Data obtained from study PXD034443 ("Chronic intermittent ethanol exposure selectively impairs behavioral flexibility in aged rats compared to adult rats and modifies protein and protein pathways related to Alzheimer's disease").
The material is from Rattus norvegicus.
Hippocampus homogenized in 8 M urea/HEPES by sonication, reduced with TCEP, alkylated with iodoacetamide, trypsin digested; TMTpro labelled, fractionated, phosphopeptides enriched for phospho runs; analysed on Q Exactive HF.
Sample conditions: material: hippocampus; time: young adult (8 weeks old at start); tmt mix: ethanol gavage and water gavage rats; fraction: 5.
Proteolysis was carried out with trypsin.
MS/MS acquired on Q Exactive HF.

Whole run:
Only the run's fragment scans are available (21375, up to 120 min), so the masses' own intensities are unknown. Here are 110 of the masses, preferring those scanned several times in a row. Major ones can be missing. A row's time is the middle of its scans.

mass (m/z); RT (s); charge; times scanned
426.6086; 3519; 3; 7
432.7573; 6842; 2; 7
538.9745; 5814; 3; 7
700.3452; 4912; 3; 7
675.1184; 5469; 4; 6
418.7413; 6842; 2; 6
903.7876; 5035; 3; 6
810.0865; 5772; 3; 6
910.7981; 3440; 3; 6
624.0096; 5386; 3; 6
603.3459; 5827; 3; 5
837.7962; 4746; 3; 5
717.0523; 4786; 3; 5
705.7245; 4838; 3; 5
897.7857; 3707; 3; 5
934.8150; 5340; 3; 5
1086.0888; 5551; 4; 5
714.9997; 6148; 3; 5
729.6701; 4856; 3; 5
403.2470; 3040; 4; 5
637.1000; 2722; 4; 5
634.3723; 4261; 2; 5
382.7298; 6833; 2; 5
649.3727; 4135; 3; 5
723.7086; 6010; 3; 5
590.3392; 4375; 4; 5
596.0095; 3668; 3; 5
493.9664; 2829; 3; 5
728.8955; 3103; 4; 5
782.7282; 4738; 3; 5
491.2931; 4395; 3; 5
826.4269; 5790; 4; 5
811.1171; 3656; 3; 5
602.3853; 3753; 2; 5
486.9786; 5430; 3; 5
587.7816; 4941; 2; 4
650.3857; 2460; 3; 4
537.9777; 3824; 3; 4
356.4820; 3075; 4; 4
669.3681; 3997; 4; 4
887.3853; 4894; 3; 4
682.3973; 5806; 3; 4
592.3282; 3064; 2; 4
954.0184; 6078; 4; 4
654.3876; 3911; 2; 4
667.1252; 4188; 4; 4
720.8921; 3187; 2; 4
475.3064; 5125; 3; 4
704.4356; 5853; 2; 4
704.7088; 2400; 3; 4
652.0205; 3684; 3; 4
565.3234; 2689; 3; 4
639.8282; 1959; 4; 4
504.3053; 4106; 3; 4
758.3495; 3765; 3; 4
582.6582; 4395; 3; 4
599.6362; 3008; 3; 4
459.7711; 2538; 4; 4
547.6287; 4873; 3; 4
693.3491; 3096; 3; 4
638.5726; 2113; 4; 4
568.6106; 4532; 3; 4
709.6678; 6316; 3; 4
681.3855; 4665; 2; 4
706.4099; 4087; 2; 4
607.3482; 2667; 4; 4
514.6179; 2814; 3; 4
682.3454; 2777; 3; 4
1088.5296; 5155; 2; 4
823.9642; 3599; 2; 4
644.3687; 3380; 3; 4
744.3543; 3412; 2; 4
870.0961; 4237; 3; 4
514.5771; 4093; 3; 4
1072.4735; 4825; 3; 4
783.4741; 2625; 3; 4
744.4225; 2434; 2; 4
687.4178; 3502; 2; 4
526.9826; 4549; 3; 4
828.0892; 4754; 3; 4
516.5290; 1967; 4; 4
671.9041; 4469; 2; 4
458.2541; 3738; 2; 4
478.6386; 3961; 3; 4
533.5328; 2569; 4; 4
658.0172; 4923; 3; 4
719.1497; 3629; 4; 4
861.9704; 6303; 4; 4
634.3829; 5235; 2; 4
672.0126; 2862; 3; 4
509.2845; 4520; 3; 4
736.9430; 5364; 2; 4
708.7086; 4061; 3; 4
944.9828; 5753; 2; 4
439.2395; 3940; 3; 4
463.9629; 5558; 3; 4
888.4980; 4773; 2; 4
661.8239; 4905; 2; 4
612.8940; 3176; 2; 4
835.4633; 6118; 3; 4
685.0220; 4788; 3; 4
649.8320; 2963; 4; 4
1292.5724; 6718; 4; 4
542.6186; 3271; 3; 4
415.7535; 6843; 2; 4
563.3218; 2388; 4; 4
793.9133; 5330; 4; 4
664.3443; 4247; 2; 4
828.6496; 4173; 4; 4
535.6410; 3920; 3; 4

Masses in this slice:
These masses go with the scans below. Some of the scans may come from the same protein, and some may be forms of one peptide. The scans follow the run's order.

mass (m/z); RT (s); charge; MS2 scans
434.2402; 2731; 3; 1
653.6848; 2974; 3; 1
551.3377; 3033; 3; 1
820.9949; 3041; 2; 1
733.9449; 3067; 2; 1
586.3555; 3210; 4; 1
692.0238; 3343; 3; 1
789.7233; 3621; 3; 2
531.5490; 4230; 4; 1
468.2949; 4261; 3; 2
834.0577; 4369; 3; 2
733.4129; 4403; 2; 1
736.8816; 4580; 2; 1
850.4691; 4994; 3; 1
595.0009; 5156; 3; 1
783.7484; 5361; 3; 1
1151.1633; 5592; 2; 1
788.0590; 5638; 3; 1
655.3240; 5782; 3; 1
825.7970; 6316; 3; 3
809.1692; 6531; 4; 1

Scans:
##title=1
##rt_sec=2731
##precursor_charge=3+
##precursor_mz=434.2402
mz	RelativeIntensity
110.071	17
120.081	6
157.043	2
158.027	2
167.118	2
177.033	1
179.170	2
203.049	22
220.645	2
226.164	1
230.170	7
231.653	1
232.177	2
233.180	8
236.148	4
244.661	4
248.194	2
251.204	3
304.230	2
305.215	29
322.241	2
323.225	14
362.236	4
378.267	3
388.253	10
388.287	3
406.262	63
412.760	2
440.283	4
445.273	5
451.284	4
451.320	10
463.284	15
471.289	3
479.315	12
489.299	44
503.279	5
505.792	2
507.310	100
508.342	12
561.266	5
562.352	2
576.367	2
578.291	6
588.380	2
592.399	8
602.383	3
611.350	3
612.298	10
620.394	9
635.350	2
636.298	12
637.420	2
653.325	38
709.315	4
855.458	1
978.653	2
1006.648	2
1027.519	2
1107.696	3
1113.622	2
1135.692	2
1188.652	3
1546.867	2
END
Fragment ions: nothing assigned
Top candidate: no reliable match

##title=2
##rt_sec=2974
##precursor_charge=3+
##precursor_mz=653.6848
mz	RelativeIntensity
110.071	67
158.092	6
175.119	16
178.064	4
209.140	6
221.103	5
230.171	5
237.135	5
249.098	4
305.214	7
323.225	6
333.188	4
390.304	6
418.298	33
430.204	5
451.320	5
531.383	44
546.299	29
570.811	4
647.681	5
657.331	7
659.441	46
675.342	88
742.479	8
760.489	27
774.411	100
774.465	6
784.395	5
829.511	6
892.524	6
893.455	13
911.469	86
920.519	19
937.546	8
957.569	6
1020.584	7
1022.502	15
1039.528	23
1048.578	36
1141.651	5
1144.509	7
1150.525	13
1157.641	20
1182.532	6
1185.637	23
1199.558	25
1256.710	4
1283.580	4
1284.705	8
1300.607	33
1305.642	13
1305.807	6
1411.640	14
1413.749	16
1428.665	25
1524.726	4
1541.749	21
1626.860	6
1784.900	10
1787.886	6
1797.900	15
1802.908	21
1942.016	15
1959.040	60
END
Fragment ions:
- 175.12: y1 +R
- 333.19: y3 +AS
- 546.30: y5 +VN
- 675.34: y6 +E
- 774.41: y7 +V
- 911.47: y8 +H
- 1039.53: y9 +Q
- 1199.56: y10 +C[Carbamidomethyl]
- 1300.61: y11 +T
- 1428.67: y12 +Q
- 1541.75: y13 +I
- 418.30: b1 +[TMTpro]-L
- 531.38: b2 +I
- 659.44: b3 +Q
- 760.49: b4 +T
- 920.52: b5 +C[Carbamidomethyl]
- 1048.58: b6 +Q
- 1185.64: b7 +H
- 1284.71: b8 +V
- 1413.75: b9 +E
- 1626.86: b11 +VN
- 158.09: y1-NH3
- 430.20: y4-NH3
- 657.33: y6-H2O
- 893.46: y8-H2O
- 1022.50: y9-NH3
- 1182.53: y10-NH3
- 1283.58: y11-NH3
- 1411.64: y12-NH3
- 1524.73: y13-NH3
- 742.48: b4-H2O
- 390.30: a1
- 892.52: a5
- 1020.58: a6
- 1157.64: a7
- 1256.71: a8
- 647.68: precursor-H2O+++
- 1959.04: precursor
- 209.14: HV-CO internal
- 237.14: HV internal
- 110.07: H immonium
- 305.21: tag ion
Top candidate: [TMTpro]-LIQTC[Carbamidomethyl]QHVEVNASR 0.99

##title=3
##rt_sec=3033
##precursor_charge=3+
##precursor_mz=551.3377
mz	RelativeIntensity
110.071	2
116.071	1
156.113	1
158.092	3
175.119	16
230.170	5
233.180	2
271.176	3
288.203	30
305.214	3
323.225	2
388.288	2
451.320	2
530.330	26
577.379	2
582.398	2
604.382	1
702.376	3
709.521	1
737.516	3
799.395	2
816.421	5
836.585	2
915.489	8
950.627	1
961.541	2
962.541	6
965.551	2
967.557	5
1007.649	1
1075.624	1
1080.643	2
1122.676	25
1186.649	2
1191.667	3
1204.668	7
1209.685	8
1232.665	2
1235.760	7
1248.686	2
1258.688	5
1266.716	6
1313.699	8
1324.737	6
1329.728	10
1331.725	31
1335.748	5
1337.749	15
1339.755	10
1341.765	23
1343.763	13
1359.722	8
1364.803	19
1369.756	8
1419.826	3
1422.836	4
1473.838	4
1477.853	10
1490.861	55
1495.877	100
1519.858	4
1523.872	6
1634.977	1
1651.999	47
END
Fragment ions:
- 175.12: y1 +R
- 288.20: y2 +I
- 530.33: y4 +IE
- 702.38: y6 +GD
- 816.42: y7 +N
- 915.49: y8 +V
- 737.52: b1 +[TMTpro]-K[TMTpro]
- 836.59: b2 +V
- 950.63: b3 +N
- 1007.65: b4 +G
- 1122.68: b5 +D
- 1235.76: b6 +I
- 1364.80: b7 +E
- 158.09: y1-NH3
- 271.18: y2-NH3
- 799.40: y7-NH3
- 709.52: a1
- 1652.00: precursor
- 305.21: tag ion
Top candidate: [TMTpro]-K[TMTpro]VNGDIEIR 0.99

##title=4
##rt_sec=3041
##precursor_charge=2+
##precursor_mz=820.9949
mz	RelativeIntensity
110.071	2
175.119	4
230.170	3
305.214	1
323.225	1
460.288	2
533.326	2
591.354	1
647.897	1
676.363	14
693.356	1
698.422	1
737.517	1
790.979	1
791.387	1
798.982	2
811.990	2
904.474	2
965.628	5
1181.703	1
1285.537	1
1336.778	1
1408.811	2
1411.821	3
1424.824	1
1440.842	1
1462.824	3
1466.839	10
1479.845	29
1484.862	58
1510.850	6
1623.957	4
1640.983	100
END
Fragment ions:
- 175.12: y1 +R
- 460.29: y4 +LTA
- 676.36: y6 +SE
- 791.39: y7 +D
- 904.47: y8 +L
- 737.52: b1 +[TMTpro]-K[TMTpro]
- 965.63: b3 +LD
- 1181.70: b5 +SE
- 591.35: b5++
- 647.90: b6++ +L
- 698.42: b7++ +T
- 811.99: precursor-H2O++
- 1640.98: precursor
- 305.21: tag ion
Top candidate: [TMTpro]-K[TMTpro]LDSELTAR 0.90

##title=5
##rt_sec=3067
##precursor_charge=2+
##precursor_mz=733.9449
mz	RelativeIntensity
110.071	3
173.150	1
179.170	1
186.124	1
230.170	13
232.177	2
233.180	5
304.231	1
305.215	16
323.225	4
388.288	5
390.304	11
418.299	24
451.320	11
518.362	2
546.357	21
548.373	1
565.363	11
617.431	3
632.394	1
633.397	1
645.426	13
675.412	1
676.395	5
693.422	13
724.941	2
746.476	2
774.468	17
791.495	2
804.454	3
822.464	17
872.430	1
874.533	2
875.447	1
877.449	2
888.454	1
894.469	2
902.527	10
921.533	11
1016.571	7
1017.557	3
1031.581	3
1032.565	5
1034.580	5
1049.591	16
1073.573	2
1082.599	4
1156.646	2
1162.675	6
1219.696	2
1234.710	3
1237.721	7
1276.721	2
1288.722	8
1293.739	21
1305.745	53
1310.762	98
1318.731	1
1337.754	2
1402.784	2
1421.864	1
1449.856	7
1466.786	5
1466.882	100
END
Fragment ions:
- 451.32: y1 +K[TMTpro]
- 565.36: y2 +N
- 693.42: y3 +Q
- 822.46: y4 +E
- 921.53: y5 +V
- 1049.59: y6 +Q
- 418.30: b1 +[TMTpro]-I
- 546.36: b2 +Q
- 645.43: b3 +V
- 774.47: b4 +E
- 902.53: b5 +Q
- 1016.57: b6 +N
- 675.41: y3-H2O
- 676.40: y3-NH3
- 804.45: y4-H2O
- 1031.58: y6-H2O
- 1032.57: y6-NH3
- 390.30: a1
- 518.36: a2
- 617.43: a3
- 746.48: a4
- 874.53: a5
- 724.94: precursor-H2O++
- 1466.88: precursor
- 305.22: tag ion
Top candidate: [TMTpro]-IQVEQNK[TMTpro] 0.99

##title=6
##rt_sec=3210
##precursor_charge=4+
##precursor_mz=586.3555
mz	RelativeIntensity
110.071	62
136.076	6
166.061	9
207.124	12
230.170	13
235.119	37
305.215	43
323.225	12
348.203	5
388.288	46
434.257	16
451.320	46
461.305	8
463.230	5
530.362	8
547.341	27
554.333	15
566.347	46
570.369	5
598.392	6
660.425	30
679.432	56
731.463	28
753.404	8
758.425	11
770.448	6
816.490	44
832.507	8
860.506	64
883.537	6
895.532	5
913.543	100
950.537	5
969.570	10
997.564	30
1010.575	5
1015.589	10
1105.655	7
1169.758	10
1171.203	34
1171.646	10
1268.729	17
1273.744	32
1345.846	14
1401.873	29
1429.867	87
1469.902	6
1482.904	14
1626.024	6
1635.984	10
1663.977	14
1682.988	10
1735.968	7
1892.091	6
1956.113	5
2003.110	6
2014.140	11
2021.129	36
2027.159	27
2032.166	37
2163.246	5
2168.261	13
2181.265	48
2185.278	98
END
Fragment ions:
- 451.32: y1 +K[TMTpro]
- 566.35: y2 +D
- 679.43: y3 +I
- 816.49: y4 +H
- 913.54: y5 +P
- 1345.85: y6 +K[TMTpro]
- 1482.90: y7 +H
- 1682.99: y9 +AE
- 434.26: b1 +[TMTpro]-E
- 547.34: b2 +L
- 660.43: b3 +I
- 731.46: b4 +A
- 860.51: b5 +E
- 997.56: b6 +H
- 1429.87: b7 +K[TMTpro]
- 1663.98: b9 +PH
- 1892.09: b11 +ID
- 895.53: y5-H2O
- 832.51: a5
- 969.57: a6
- 1401.87: a7
- 1635.98: a9
- 207.12: PH-CO internal
- 235.12: PH internal
- 348.20: PHI internal
- 463.23: PHID internal
- 530.36: K[TMTpro]P internal
- 570.37: HK[TMTpro] internal
- 770.45: AEHK[TMTpro] internal
- 110.07: H immonium
- 305.22: tag ion
Top candidate: [TMTpro]-ELIAEHK[TMTpro]PHIDK[TMTpro] 0.99

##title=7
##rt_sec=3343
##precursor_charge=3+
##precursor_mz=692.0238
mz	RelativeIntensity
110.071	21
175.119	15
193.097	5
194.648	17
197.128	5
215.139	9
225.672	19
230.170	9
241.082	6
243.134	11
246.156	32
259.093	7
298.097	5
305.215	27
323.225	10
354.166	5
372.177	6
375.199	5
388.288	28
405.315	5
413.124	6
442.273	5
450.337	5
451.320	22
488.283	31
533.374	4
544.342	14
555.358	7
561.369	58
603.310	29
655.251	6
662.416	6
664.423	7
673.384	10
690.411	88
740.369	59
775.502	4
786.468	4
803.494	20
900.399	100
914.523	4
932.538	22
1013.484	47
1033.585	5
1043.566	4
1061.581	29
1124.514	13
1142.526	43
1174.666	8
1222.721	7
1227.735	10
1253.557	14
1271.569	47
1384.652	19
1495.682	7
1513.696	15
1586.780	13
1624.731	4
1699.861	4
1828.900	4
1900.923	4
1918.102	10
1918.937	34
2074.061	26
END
Fragment ions:
- 175.12: y1 +R
- 246.16: y2 +A
- 375.20: y3 +E
- 488.28: y4 +L
- 603.31: y5 +D
- 740.37: y6 +H
- 900.40: y7 +C[Carbamidomethyl]
- 1013.48: y8 +I
- 1142.53: y9 +E
- 1271.57: y10 +E
- 1384.65: y11 +L
- 1513.70: y12 +E
- 561.37: b2 +K[TMTpro]Q
- 690.41: b3 +E
- 803.49: b4 +L
- 932.54: b5 +E
- 1061.58: b6 +E
- 1174.67: b7 +I
- 1586.78: b10 +C[Carbamidomethyl]HD
- 1699.86: b11 +L
- 1828.90: b12 +E
- 1124.51: y9-H2O
- 1253.56: y10-H2O
- 1495.68: y12-H2O
- 1624.73: y13-NH3
- 544.34: b2-NH3
- 673.38: b3-NH3
- 786.47: b4-NH3
- 914.52: b5-H2O
- 1043.57: b6-H2O
- 405.32: a1
- 533.37: a2
- 662.42: a3
- 775.50: a4
- 1033.59: a6
- 2074.06: precursor
- 215.14: EL-CO internal
- 241.08: EE-H2O internal
- 243.13: EL internal
- 259.09: EE internal
- 298.10: C[Carbamidomethyl]H internal
- 354.17: ELE-H2O internal
- 372.18: ELE internal
- 413.12: C[Carbamidomethyl]HD internal
- 110.07: H immonium
- 305.22: tag ion
Top candidate: K[TMTpro]QELEEIC[Carbamidomethyl]HDLEAR 0.80; [TMTpro]-KQELEEIC[Carbamidomethyl]HDLEAR 0.15
Too few site-determining ions to place the modification firmly.

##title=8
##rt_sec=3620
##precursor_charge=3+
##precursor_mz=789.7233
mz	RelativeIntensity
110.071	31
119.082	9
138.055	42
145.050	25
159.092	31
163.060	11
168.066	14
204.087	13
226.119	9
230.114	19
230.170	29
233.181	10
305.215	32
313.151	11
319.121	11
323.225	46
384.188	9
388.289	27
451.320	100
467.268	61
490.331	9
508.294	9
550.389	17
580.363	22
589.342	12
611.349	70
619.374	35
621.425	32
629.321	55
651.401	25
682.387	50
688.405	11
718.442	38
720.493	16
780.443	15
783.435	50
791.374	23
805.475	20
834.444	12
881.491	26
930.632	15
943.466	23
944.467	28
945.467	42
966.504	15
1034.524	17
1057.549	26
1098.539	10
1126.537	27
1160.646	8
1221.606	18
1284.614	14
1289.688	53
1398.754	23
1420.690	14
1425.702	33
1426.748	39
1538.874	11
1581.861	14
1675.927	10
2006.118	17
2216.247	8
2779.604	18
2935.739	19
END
Fragment ions:
- 451.32: y1 +K[TMTpro]
- 611.35: y2 +C[Carbamidomethyl]
- 682.39: y3 +A
- 783.44: y4 +T
- 943.47: y5 +C[Carbamidomethyl]
- 490.33: b2 +K[TMTpro]G
- 619.37: b3 +E
- 718.44: b4 +V
- 805.48: b5 +S
- 159.09: W immonium
- 305.22: tag ion
- 944.47: y5 M+1
Top candidate: K[TMTpro]GEVSC[Carbamidomethyl]C[Carbamidomethyl]WIC[Carbamidomethyl]TAC[Carbamidomethyl]K[TMTpro] 0.95

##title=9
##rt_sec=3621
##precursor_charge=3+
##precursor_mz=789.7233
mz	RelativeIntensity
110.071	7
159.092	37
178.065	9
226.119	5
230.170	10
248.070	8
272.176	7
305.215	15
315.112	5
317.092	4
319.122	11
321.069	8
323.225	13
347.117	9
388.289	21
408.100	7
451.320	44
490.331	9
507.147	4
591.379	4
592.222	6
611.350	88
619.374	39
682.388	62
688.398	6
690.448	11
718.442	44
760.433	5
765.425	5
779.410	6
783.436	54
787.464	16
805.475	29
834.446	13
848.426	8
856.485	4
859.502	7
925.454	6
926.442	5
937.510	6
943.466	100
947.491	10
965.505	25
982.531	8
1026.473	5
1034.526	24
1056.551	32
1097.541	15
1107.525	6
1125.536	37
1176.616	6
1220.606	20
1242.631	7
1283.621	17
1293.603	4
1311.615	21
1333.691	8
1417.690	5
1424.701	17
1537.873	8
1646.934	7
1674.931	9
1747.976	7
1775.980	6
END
Same precursor as scan 8 and at about the same time. Recurring here: that scan's b3, b4, b5, y1, y2, y3, y4 and y5.
Fragment ions:
- 451.32: y1 +K[TMTpro]
- 611.35: y2 +C[Carbamidomethyl]
- 682.39: y3 +A
- 783.44: y4 +T
- 943.47: y5 +C[Carbamidomethyl]
- 1056.55: y6 +I
- 1242.63: y7 +W
- 490.33: b2 +K[TMTpro]G
- 619.37: b3 +E
- 718.44: b4 +V
- 805.48: b5 +S
- 965.51: b6 +C[Carbamidomethyl]
- 1125.54: b7 +C[Carbamidomethyl]
- 1311.62: b8 +W
- 1424.70: b9 +I
- 765.43: y4-H2O
- 925.45: y5-H2O
- 926.44: y5-NH3
- 787.46: b5-H2O
- 947.49: b6-H2O
- 1107.53: b7-H2O
- 1293.60: b8-H2O
- 591.38: a3
- 690.45: a4
- 937.51: a6
- 1097.54: a7
- 1283.62: a8
- 248.07: SC[Carbamidomethyl] internal
- 319.12: C[Carbamidomethyl]W-CO internal
- 321.07: C[Carbamidomethyl]C[Carbamidomethyl] internal
- 347.12: C[Carbamidomethyl]W internal
- 408.10: SC[Carbamidomethyl]C[Carbamidomethyl] internal
- 507.15: C[Carbamidomethyl]C[Carbamidomethyl]W internal
- 159.09: W immonium
- 305.22: tag ion
Top candidate: K[TMTpro]GEVSC[Carbamidomethyl]C[Carbamidomethyl]WIC[Carbamidomethyl]TAC[Carbamidomethyl]K[TMTpro] 0.85; [TMTpro]-KGEVSC[Carbamidomethyl]C[Carbamidomethyl]WIC[Carbamidomethyl]TAC[Carbamidomethyl]K[TMTpro] 0.10
Too few site-determining ions to place the modification firmly.

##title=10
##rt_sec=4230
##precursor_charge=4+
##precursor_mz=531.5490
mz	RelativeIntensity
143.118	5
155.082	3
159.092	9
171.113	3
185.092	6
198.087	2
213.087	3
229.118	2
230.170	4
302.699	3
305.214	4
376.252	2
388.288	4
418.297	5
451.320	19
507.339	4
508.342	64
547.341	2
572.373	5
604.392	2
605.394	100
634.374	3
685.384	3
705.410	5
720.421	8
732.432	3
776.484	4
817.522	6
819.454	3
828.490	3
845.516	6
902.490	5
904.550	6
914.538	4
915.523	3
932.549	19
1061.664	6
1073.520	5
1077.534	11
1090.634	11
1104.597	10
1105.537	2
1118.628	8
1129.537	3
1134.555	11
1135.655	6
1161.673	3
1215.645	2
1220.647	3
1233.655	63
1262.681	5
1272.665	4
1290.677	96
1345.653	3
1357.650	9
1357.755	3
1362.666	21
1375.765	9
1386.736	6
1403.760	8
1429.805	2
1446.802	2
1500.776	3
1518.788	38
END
Fragment ions:
- 451.32: y1 +K[TMTpro]
- 508.34: y2 +G
- 605.39: y3 +P
- 720.42: y4 +D
- 732.43: b4
- 845.52: b5 +I
- 932.55: b6 +S
- 1118.63: b7 +W
- 1233.66: b8 +D
- 1290.68: b9 +G
- 1403.76: b10 +L
- 1518.79: b11 +D
- 828.49: b5-NH3
- 914.54: b6-H2O
- 915.52: b6-NH3
- 1215.65: b8-H2O
- 1272.67: b9-H2O
- 1386.74: b10-NH3
- 1500.78: b11-H2O
- 817.52: a5
- 904.55: a6
- 1090.63: a7
- 1262.68: a9
- 1375.77: a10
- 143.12: GL-CO internal
- 155.08: PG internal
- 171.11: GL internal
- 185.09: PS internal
- 213.09: DP internal
- 229.12: LD internal
- 159.09: W immonium
- 305.21: tag ion
Top candidate: [TMTpro]-RPSSISWDGLDPGK[TMTpro] 0.99

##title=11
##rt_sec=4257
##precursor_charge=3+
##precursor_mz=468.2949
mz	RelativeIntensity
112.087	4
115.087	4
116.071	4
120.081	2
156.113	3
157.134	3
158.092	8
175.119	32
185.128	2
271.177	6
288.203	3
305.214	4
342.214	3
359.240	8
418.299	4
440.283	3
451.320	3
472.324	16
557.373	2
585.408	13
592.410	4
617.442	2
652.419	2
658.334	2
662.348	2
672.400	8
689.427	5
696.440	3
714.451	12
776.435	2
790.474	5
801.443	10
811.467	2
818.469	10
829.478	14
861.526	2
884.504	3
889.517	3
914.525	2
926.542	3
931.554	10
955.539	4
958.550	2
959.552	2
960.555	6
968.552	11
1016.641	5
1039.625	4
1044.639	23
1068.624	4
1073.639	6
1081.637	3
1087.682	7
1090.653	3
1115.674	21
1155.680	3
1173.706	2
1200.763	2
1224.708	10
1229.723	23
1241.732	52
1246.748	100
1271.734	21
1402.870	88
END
Fragment ions:
- 175.12: y1 +R
- 288.20: y2 +L
- 359.24: y3 +A
- 472.32: y4 +L
- 585.41: y5 +I
- 714.45: y6 +E
- 829.48: y7 +D
- 418.30: b1 +[TMTpro]-L
- 689.43: b3 +RD
- 818.47: b4 +E
- 931.55: b5 +I
- 1044.64: b6 +L
- 1115.67: b7 +A
- 158.09: y1-NH3
- 271.18: y2-NH3
- 342.21: y3-NH3
- 696.44: y6-H2O
- 811.47: y7-H2O
- 968.55: y8-NH3
- 557.37: b2-NH3
- 672.40: b3-NH3
- 801.44: b4-NH3
- 914.53: b5-NH3
- 790.47: a4
- 1016.64: a6
- 1087.68: a7
- 1402.87: precursor
- 112.09: R-NH3 immonium
- 305.21: tag ion
Top candidate: [TMTpro]-LRDEILALR 0.99

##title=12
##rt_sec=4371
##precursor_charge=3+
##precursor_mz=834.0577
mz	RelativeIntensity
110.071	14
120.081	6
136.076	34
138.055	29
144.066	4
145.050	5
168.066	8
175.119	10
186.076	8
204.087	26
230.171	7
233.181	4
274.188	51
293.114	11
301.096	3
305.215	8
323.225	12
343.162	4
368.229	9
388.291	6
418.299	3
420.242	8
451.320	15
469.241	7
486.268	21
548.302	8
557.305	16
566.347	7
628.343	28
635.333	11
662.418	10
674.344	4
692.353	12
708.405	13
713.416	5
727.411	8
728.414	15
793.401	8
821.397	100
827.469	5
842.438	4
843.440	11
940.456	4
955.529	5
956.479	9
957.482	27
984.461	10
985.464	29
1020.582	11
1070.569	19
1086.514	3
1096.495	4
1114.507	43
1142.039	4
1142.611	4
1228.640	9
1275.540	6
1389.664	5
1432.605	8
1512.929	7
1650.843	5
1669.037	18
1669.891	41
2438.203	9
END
Fragment ions:
- 175.12: y1 +R
- 274.19: y2 +V
- 486.27: y4 +PD
- 557.31: y5 +A
- 628.34: y6 +A
- 727.41: y7 +V
- 842.44: y8 +D
- 956.48: y9 +N
- 420.24: b1 +[TMTpro]-D
- 548.30: b2 +Q
- 635.33: b3 +S
- 692.35: b4 +G
- 821.40: b5 +E
- 984.46: b6 +Y
- 469.24: y4-NH3
- 674.34: b4-H2O
- 793.40: a5
- 293.11: EY internal
- 343.16: LND internal
- 136.08: Y immonium
- 305.22: tag ion
Top candidate: [TMTpro]-DQSGEYEC[Carbamidomethyl]SALNDVAAPDVR 0.99

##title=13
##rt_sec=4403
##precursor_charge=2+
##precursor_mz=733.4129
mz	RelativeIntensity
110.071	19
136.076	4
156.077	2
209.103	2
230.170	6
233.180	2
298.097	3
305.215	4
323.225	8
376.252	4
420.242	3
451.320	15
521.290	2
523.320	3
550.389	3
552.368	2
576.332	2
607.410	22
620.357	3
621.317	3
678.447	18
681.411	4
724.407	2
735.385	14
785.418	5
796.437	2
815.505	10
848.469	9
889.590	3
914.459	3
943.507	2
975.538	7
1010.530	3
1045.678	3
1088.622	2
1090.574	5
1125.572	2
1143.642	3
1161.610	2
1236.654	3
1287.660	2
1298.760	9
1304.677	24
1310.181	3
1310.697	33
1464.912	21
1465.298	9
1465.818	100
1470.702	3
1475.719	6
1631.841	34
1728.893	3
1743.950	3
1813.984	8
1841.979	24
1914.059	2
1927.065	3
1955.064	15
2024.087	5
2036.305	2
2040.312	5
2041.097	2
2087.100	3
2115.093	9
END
Fragment ions:
- 451.32: y1 +K[TMTpro]
- 552.37: y2 +T
- 681.41: y3 +E
- 796.44: y4 +D
- 943.51: y5 +F
- 1090.57: y6 +F
- 376.25: b1 +[TMTpro]-A
- 523.32: b2 +F
- 785.42: b4 +FD
- 914.46: b5 +E
- 724.41: precursor-H2O++
- 1465.82: precursor
- 305.22: tag ion
Top candidate: [TMTpro]-AFFDETK[TMTpro] 0.90

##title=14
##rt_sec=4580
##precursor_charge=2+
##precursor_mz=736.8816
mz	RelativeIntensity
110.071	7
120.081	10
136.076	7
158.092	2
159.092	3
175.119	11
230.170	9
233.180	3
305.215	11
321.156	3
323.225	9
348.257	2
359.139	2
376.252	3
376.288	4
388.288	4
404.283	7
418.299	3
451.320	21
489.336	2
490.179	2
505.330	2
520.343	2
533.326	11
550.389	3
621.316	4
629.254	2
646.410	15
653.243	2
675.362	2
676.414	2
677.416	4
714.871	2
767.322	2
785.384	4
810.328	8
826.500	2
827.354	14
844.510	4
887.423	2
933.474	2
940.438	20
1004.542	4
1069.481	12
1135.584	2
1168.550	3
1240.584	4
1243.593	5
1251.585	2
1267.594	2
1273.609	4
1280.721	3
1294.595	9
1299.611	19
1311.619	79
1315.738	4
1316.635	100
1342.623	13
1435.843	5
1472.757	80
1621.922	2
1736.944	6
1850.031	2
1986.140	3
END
Fragment ions:
- 175.12: y1 +R
- 629.25: y4 +C[Carbamidomethyl]MY
- 827.35: y6 +PT
- 940.44: y7 +L
- 1069.48: y8 +E
- 404.28: b1 +[TMTpro]-V
- 533.33: b2 +E
- 646.41: b3 +L
- 844.51: b5 +PT
- 1004.54: b6 +C[Carbamidomethyl]
- 1135.58: b7 +M
- 158.09: y1-NH3
- 321.16: y2-NH3
- 810.33: y6-NH3
- 826.50: b5-H2O
- 376.29: a1
- 505.33: a2
- 1472.76: precursor
- 359.14: PTC[Carbamidomethyl] internal
- 490.18: PTC[Carbamidomethyl]M internal
- 653.24: PTC[Carbamidomethyl]MY internal
- 136.08: Y immonium
- 305.22: tag ion
Top candidate: [TMTpro]-VELPTC[Carbamidomethyl]MYR 0.99

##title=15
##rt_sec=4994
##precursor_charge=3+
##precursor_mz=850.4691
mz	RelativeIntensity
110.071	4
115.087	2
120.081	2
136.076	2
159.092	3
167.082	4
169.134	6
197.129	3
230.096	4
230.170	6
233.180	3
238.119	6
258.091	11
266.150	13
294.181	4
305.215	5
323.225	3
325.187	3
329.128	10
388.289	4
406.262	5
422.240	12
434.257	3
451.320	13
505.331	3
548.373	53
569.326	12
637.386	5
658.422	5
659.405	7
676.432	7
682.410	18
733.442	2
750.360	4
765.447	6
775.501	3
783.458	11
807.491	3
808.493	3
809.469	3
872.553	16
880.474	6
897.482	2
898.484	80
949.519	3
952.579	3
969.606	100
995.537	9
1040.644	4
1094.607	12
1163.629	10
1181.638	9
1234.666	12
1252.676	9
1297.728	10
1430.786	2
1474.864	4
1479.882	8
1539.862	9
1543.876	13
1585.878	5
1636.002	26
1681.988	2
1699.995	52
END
Fragment ions:
- 451.32: y1 +K[TMTpro]
- 548.37: y2 +P
- 676.43: y3 +Q
- 775.50: y4 +V
- 872.55: y5 +P
- 969.61: y6 +P
- 1040.64: y7 +A
- 1297.73: y9 +PC[Carbamidomethyl]
- 406.26: b1 +[TMTpro]-T
- 569.33: b2 +Y
- 682.41: b3 +I
- 783.46: b4 +T
- 898.48: b5 +D
- 995.54: b6 +P
- 1094.61: b7 +V
- 1181.64: b8 +S
- 1252.68: b9 +A
- 658.42: y3-H2O
- 659.41: y3-NH3
- 952.58: y6-NH3
- 765.45: b4-H2O
- 880.47: b5-H2O
- 1163.63: b8-H2O
- 1234.67: b9-H2O
- 169.13: PV-CO internal
- 197.13: PV internal
- 230.10: PC[Carbamidomethyl]-CO internal
- 258.09: PC[Carbamidomethyl] internal
- 266.15: APP internal
- 294.18: PPV internal
- 325.19: PVQ internal
- 329.13: APC[Carbamidomethyl] internal
- 422.24: PPVQ internal
- 136.08: Y immonium
- 305.22: tag ion
Top candidate: [TMTpro]-TYITDPVSAPC[Carbamidomethyl]APPVQPK[TMTpro] 0.99

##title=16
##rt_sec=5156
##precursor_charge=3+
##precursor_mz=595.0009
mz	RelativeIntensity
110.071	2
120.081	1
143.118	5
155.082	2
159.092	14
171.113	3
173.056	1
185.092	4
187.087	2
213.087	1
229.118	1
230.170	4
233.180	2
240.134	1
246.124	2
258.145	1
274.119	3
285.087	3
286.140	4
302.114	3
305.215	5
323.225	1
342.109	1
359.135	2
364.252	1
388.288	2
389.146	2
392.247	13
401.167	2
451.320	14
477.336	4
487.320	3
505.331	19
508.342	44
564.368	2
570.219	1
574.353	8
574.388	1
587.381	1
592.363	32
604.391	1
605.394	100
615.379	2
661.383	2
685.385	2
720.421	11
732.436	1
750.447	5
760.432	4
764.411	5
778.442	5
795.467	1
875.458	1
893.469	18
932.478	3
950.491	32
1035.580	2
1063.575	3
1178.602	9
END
Relative to scan 10, the neutral mass is about 340.19 Da lighter. The peaks in common include that scan's y1, y2, y3 and y4. Shifted by that mass: that scan's b4 to 392.25 (b1 here), b5 to 505.33 (b2 here), b6 to 592.36 (b3 here), b7 to 778.44 (b4 here), b8 to 893.47 (b5 here).
Fragment ions:
- 451.32: y1 +K[TMTpro]
- 508.34: y2 +G
- 605.39: y3 +P
- 720.42: y4 +D
- 392.25: b1 +[TMTpro]-S
- 505.33: b2 +I
- 592.36: b3 +S
- 778.44: b4 +W
- 893.47: b5 +D
- 950.49: b6 +G
- 1063.58: b7 +L
- 1178.60: b8 +D
- 587.38: y3-H2O
- 487.32: b2-H2O
- 574.35: b3-H2O
- 760.43: b4-H2O
- 875.46: b5-H2O
- 932.48: b6-H2O
- 364.25: a1
- 477.34: a2
- 564.37: a3
- 750.45: a4
- 1035.58: a7
- 143.12: GL-CO internal
- 155.08: PG internal
- 171.11: GL internal
- 173.06: DG internal
- 185.09: DP-CO internal
- 213.09: DP internal
- 229.12: LD internal
- 246.12: SW-CO internal
- 274.12: SW internal
- 286.14: DGL internal
- 302.11: WD internal
- 359.14: WDG internal
- 389.15: SWD internal
- 401.17: DGLD internal
- 159.09: W immonium
- 305.22: tag ion
Top candidate: [TMTpro]-SISWDGLDPGK[TMTpro] 0.99

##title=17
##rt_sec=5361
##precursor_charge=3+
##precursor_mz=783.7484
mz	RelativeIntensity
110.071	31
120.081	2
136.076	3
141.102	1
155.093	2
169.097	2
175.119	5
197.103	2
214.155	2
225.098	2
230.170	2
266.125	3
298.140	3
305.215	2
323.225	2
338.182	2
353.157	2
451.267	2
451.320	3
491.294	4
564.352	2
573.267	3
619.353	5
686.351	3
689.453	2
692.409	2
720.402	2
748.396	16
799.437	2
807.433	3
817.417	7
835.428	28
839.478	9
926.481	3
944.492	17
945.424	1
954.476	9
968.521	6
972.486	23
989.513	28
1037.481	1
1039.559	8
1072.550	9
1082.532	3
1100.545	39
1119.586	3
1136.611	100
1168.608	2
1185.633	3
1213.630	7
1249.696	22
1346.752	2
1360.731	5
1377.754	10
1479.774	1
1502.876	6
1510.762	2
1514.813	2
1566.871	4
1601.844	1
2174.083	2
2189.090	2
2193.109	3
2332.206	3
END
Fragment ions:
- 175.12: y1 +R
- 338.18: y2 +Y
- 451.27: y3 +L
- 564.35: y4 +L
- 692.41: y5 +Q
- 839.48: y6 +F
- 968.52: y7 +E
- 1039.56: y8 +A
- 1136.61: y9 +P
- 1249.70: y10 +L
- 1377.75: y11 +Q
- 1514.81: y12 +H
- 1601.84: y13 +S
- 491.29: b1 +[TMTpro]-W
- 619.35: b2 +Q
- 748.40: b3 +E
- 835.43: b4 +S
- 972.49: b5 +H
- 1100.55: b6 +Q
- 1213.63: b7 +L
- 1510.76: b10 +PAE
- 1119.59: y9-NH3
- 1360.73: y11-NH3
- 817.42: b4-H2O
- 954.48: b5-H2O
- 1082.53: b6-H2O
- 720.40: a3
- 807.43: a4
- 944.49: a5
- 1072.55: a6
- 1185.63: a7
- 141.10: PA-CO internal
- 169.10: PA internal
- 197.10: SH-CO internal
- 225.10: SH internal
- 266.13: HQ internal
- 298.14: PAE internal
- 353.16: SHQ internal
- 573.27: PAEFQ internal
- 686.35: PAEFQL internal
- 110.07: H immonium
- 120.08: F immonium
- 136.08: Y immonium
- 305.22: tag ion
Top candidate: [TMTpro]-WQESHQLPAEFQLLYR 0.99

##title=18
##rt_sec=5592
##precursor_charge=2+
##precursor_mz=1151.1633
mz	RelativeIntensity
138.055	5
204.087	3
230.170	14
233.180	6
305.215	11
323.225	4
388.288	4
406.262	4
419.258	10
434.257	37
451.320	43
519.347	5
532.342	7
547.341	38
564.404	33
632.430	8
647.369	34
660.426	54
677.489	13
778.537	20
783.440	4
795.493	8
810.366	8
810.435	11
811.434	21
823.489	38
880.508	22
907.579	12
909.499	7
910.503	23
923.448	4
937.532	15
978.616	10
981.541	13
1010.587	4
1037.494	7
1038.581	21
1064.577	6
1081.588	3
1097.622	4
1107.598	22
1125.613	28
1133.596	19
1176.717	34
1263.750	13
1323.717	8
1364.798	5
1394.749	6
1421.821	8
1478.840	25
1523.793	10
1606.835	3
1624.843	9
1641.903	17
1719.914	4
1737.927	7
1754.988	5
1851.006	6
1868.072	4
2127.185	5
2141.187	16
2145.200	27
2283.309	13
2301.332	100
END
Fragment ions:
- 451.32: y1 +K[TMTpro]
- 564.40: y2 +L
- 677.49: y3 +I
- 778.54: y4 +T
- 907.58: y5 +E
- 978.62: y6 +A
- 1176.72: y8 +PT
- 1263.75: y9 +S
- 1364.80: y10 +T
- 1421.82: y11 +G
- 1478.84: y12 +G
- 1641.90: y13 +Y
- 1754.99: y14 +L
- 1868.07: y15 +L
- 434.26: b1 +[TMTpro]-E
- 547.34: b2 +L
- 660.43: b3 +L
- 823.49: b4 +Y
- 880.51: b5 +G
- 937.53: b6 +G
- 1038.58: b7 +T
- 1125.61: b8 +S
- 1323.72: b10 +PT
- 1394.75: b11 +A
- 1523.79: b12 +E
- 1624.84: b13 +T
- 1737.93: b14 +I
- 1851.01: b15 +L
- 1107.60: b8-H2O
- 1606.84: b13-H2O
- 1719.91: b14-H2O
- 406.26: a1
- 519.35: a2
- 632.43: a3
- 795.49: a4
- 1010.59: a7
- 1097.62: a8
- 2301.33: precursor
- 305.22: tag ion
Top candidate: [TMTpro]-ELLYGGTSPTAETILK[TMTpro] 0.99

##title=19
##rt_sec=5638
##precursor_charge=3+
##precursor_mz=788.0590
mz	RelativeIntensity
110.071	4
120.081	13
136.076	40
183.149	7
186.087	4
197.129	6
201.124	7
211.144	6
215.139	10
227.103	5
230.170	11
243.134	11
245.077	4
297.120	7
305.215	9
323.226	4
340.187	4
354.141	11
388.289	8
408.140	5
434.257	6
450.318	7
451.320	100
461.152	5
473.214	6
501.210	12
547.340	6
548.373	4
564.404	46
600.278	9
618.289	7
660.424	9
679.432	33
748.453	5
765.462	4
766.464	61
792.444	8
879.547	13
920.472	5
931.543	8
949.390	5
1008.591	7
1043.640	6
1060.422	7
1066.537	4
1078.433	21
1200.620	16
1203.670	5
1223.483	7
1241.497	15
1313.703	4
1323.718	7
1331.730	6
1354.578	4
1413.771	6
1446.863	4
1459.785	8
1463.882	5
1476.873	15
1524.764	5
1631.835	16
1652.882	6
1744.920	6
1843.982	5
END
Fragment ions:
- 451.32: y1 +K[TMTpro]
- 564.40: y2 +I
- 679.43: y3 +D
- 766.46: y4 +S
- 879.55: y5 +I
- 1008.59: y6 +E
- 1413.77: y9 +EYL
- 618.29: b6
- 949.39: b9 +SED
- 1078.43: b10 +E
- 1241.50: b11 +Y
- 1354.58: b12 +L
- 748.45: y4-H2O
- 297.12: b3-H2O
- 354.14: b4-H2O
- 501.21: b5-H2O
- 600.28: b6-H2O
- 1060.42: b10-H2O
- 1223.48: b11-H2O
- 186.09: GQ internal
- 201.12: IS internal
- 215.14: LE-CO internal
- 243.13: LE internal
- 245.08: ED internal
- 408.14: DEY internal
- 461.15: SEDE internal
- 120.08: F immonium
- 136.08: Y immonium
- 305.22: tag ion
Top candidate: EGQGFVSEDEYLEISDIK[TMTpro] 0.99

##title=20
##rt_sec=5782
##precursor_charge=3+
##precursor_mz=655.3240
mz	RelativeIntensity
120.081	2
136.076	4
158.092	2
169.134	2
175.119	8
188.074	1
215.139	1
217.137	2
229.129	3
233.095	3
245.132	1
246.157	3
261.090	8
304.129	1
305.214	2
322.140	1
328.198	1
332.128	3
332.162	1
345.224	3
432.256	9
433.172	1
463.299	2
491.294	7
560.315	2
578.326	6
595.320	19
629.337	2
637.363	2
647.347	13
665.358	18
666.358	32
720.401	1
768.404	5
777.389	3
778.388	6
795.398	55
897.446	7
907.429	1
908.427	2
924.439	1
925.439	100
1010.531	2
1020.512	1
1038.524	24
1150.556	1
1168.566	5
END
Fragment ions: nothing assigned
Top candidate: no confident match

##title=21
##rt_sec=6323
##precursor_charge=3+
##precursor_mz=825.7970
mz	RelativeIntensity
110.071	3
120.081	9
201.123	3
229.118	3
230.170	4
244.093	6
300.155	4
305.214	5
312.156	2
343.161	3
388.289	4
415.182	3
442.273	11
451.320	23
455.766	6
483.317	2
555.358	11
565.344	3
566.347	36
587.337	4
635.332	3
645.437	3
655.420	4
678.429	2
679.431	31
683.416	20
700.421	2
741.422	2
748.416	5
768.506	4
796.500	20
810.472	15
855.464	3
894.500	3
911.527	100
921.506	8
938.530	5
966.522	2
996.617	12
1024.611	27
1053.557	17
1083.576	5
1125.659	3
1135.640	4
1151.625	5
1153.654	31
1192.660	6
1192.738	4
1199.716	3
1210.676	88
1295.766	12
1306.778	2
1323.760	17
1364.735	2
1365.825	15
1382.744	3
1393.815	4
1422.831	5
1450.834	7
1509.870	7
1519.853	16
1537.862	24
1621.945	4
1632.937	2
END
Fragment ions:
- 451.32: y1 +K[TMTpro]
- 566.35: y2 +D
- 679.43: y3 +I
- 810.47: y4 +M
- 938.53: y5 +Q
- 1053.56: y6 +D
- 442.27: b1 +[TMTpro]-H
- 555.36: b2 +L
- 683.42: b3 +Q
- 796.50: b4 +I
- 911.53: b5 +D
- 1024.61: b6 +I
- 1153.65: b7 +E
- 1210.68: b8 +G
- 1323.76: b9 +L
- 1422.83: b10 +V
- 1537.86: b11 +D
- 921.51: y5-NH3
- 894.50: b5-NH3
- 1135.64: b7-H2O
- 1192.66: b8-H2O
- 1519.85: b11-H2O
- 655.42: a3
- 768.51: a4
- 996.62: a6
- 1125.66: a7
- 1295.77: a9
- 201.12: ID-CO internal
- 229.12: ID internal
- 244.09: DQ internal
- 300.16: IEG internal
- 343.16: VDQ internal
- 415.18: DIEG internal
- 110.07: H immonium
- 305.21: tag ion
Top candidate: [TMTpro]-HLQIDIEGLVDQMIDK[TMTpro] 0.99

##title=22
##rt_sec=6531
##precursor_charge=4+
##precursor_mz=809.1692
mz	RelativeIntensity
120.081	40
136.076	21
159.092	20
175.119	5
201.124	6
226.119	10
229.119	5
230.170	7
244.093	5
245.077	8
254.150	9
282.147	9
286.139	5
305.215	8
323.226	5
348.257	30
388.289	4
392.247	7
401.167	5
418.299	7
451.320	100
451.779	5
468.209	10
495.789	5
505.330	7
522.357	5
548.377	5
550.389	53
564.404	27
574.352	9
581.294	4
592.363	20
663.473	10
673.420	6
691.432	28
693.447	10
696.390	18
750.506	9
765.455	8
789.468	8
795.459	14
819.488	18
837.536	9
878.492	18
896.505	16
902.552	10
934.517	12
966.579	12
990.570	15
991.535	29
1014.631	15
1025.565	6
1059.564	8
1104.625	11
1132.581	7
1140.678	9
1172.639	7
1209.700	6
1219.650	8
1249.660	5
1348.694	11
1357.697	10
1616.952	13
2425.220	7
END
Fragment ions:
- 451.32: y1 +K[TMTpro]
- 550.39: y2 +V
- 663.47: y3 +L
- 750.51: y4 +S
- 837.54: y5 +S
- 966.58: y6 +E
- 1209.70: y9 +GSV
- 392.25: b1 +[TMTpro]-S
- 505.33: b2 +L
- 592.36: b3 +S
- 691.43: b4 +V
- 819.49: b5 +Q
- 934.52: b6 +D
- 991.54: b7 +G
- 1104.63: b8 +L
- 1219.65: b9 +D
- 1348.69: b10 +E
- 574.35: b3-H2O
- 673.42: b4-H2O
- 201.12: LS internal
- 229.12: LD internal
- 244.09: QD internal
- 245.08: DE internal
- 286.14: DGL internal
- 401.17: DGLD internal
- 159.09: W immonium
- 305.22: tag ion
Top candidate: [TMTpro]-SLSVQDGLDEMLDWMGSVESSLVK[TMTpro] 0.99

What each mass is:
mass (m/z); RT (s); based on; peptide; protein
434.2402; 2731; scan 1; unknown; -
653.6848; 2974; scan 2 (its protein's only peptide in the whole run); [TMTpro]-LIQTC[Carbamidomethyl]QHVEVNASR; Mid1 (rests on one peptide)
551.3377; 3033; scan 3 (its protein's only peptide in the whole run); [TMTpro]-K[TMTpro]VNGDIEIR; Syn3 (rests on one peptide)
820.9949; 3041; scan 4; [TMTpro]-K[TMTpro]LDSELTAR; Diaph1
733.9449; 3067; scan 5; [TMTpro]-IQVEQNK[TMTpro]; Dst
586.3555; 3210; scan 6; [TMTpro]-ELIAEHK[TMTpro]PHIDK[TMTpro]; Dst
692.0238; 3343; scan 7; K[TMTpro]QELEEIC[Carbamidomethyl]HDLEAR (site uncertain); Myh9
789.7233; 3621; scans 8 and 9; K[TMTpro]GEVSC[Carbamidomethyl]C[Carbamidomethyl]WIC[Carbamidomethyl]TAC[Carbamidomethyl]K[TMTpro]; Grm1
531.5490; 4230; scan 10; [TMTpro]-RPSSISWDGLDPGK[TMTpro]; Pebp1
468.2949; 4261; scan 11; [TMTpro]-LRDEILALR; Dst
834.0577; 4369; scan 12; [TMTpro]-DQSGEYEC[Carbamidomethyl]SALNDVAAPDVR; Opcml
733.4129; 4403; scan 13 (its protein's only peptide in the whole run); [TMTpro]-AFFDETK[TMTpro]; Itgam (rests on one peptide)
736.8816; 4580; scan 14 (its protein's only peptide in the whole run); [TMTpro]-VELPTC[Carbamidomethyl]MYR; Aimp2 (rests on one peptide)
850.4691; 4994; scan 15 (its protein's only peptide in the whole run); [TMTpro]-TYITDPVSAPC[Carbamidomethyl]APPVQPK[TMTpro]; Lpp (rests on one peptide)
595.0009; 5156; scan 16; [TMTpro]-SISWDGLDPGK[TMTpro]; Pebp1
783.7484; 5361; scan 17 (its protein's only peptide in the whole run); [TMTpro]-WQESHQLPAEFQLLYR; St8sia3 (rests on one peptide)
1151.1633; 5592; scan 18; [TMTpro]-ELLYGGTSPTAETILK[TMTpro]; Stau1
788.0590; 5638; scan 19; EGQGFVSEDEYLEISDIK[TMTpro]; Opcml
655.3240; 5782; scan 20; unknown; -
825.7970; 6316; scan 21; [TMTpro]-HLQIDIEGLVDQMIDK[TMTpro]; Diaph1
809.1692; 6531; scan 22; [TMTpro]-SLSVQDGLDEMLDWMGSVESSLVK[TMTpro]; Dst

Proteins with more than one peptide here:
- Scans 4 and 21: 2 peptides of Protein diaphanous homolog 1 (Diaph1, F1M775). These scans cover residues 456-471 and 487-495 of its 1265 residues.
- Scans 5, 6, 11 and 22: 4 peptides of Dystonin (Dst, A0A8I5ZQD4). These scans cover residues 647-655, 4252-4275, 4646-4652 and 6078-6089 of its 7701 residues.
- Scans 10 and 16: 2 peptides of Phosphatidylethanolamine-binding protein 1 (Pebp1, P31044). These scans cover residues 49-62 of its 187 residues.
- Scans 12 and 19: 2 peptides of Opioid-binding protein/cell adhesion molecule (Opcml, P32736). These scans cover residues 176-193 and 195-214 of its 345 residues.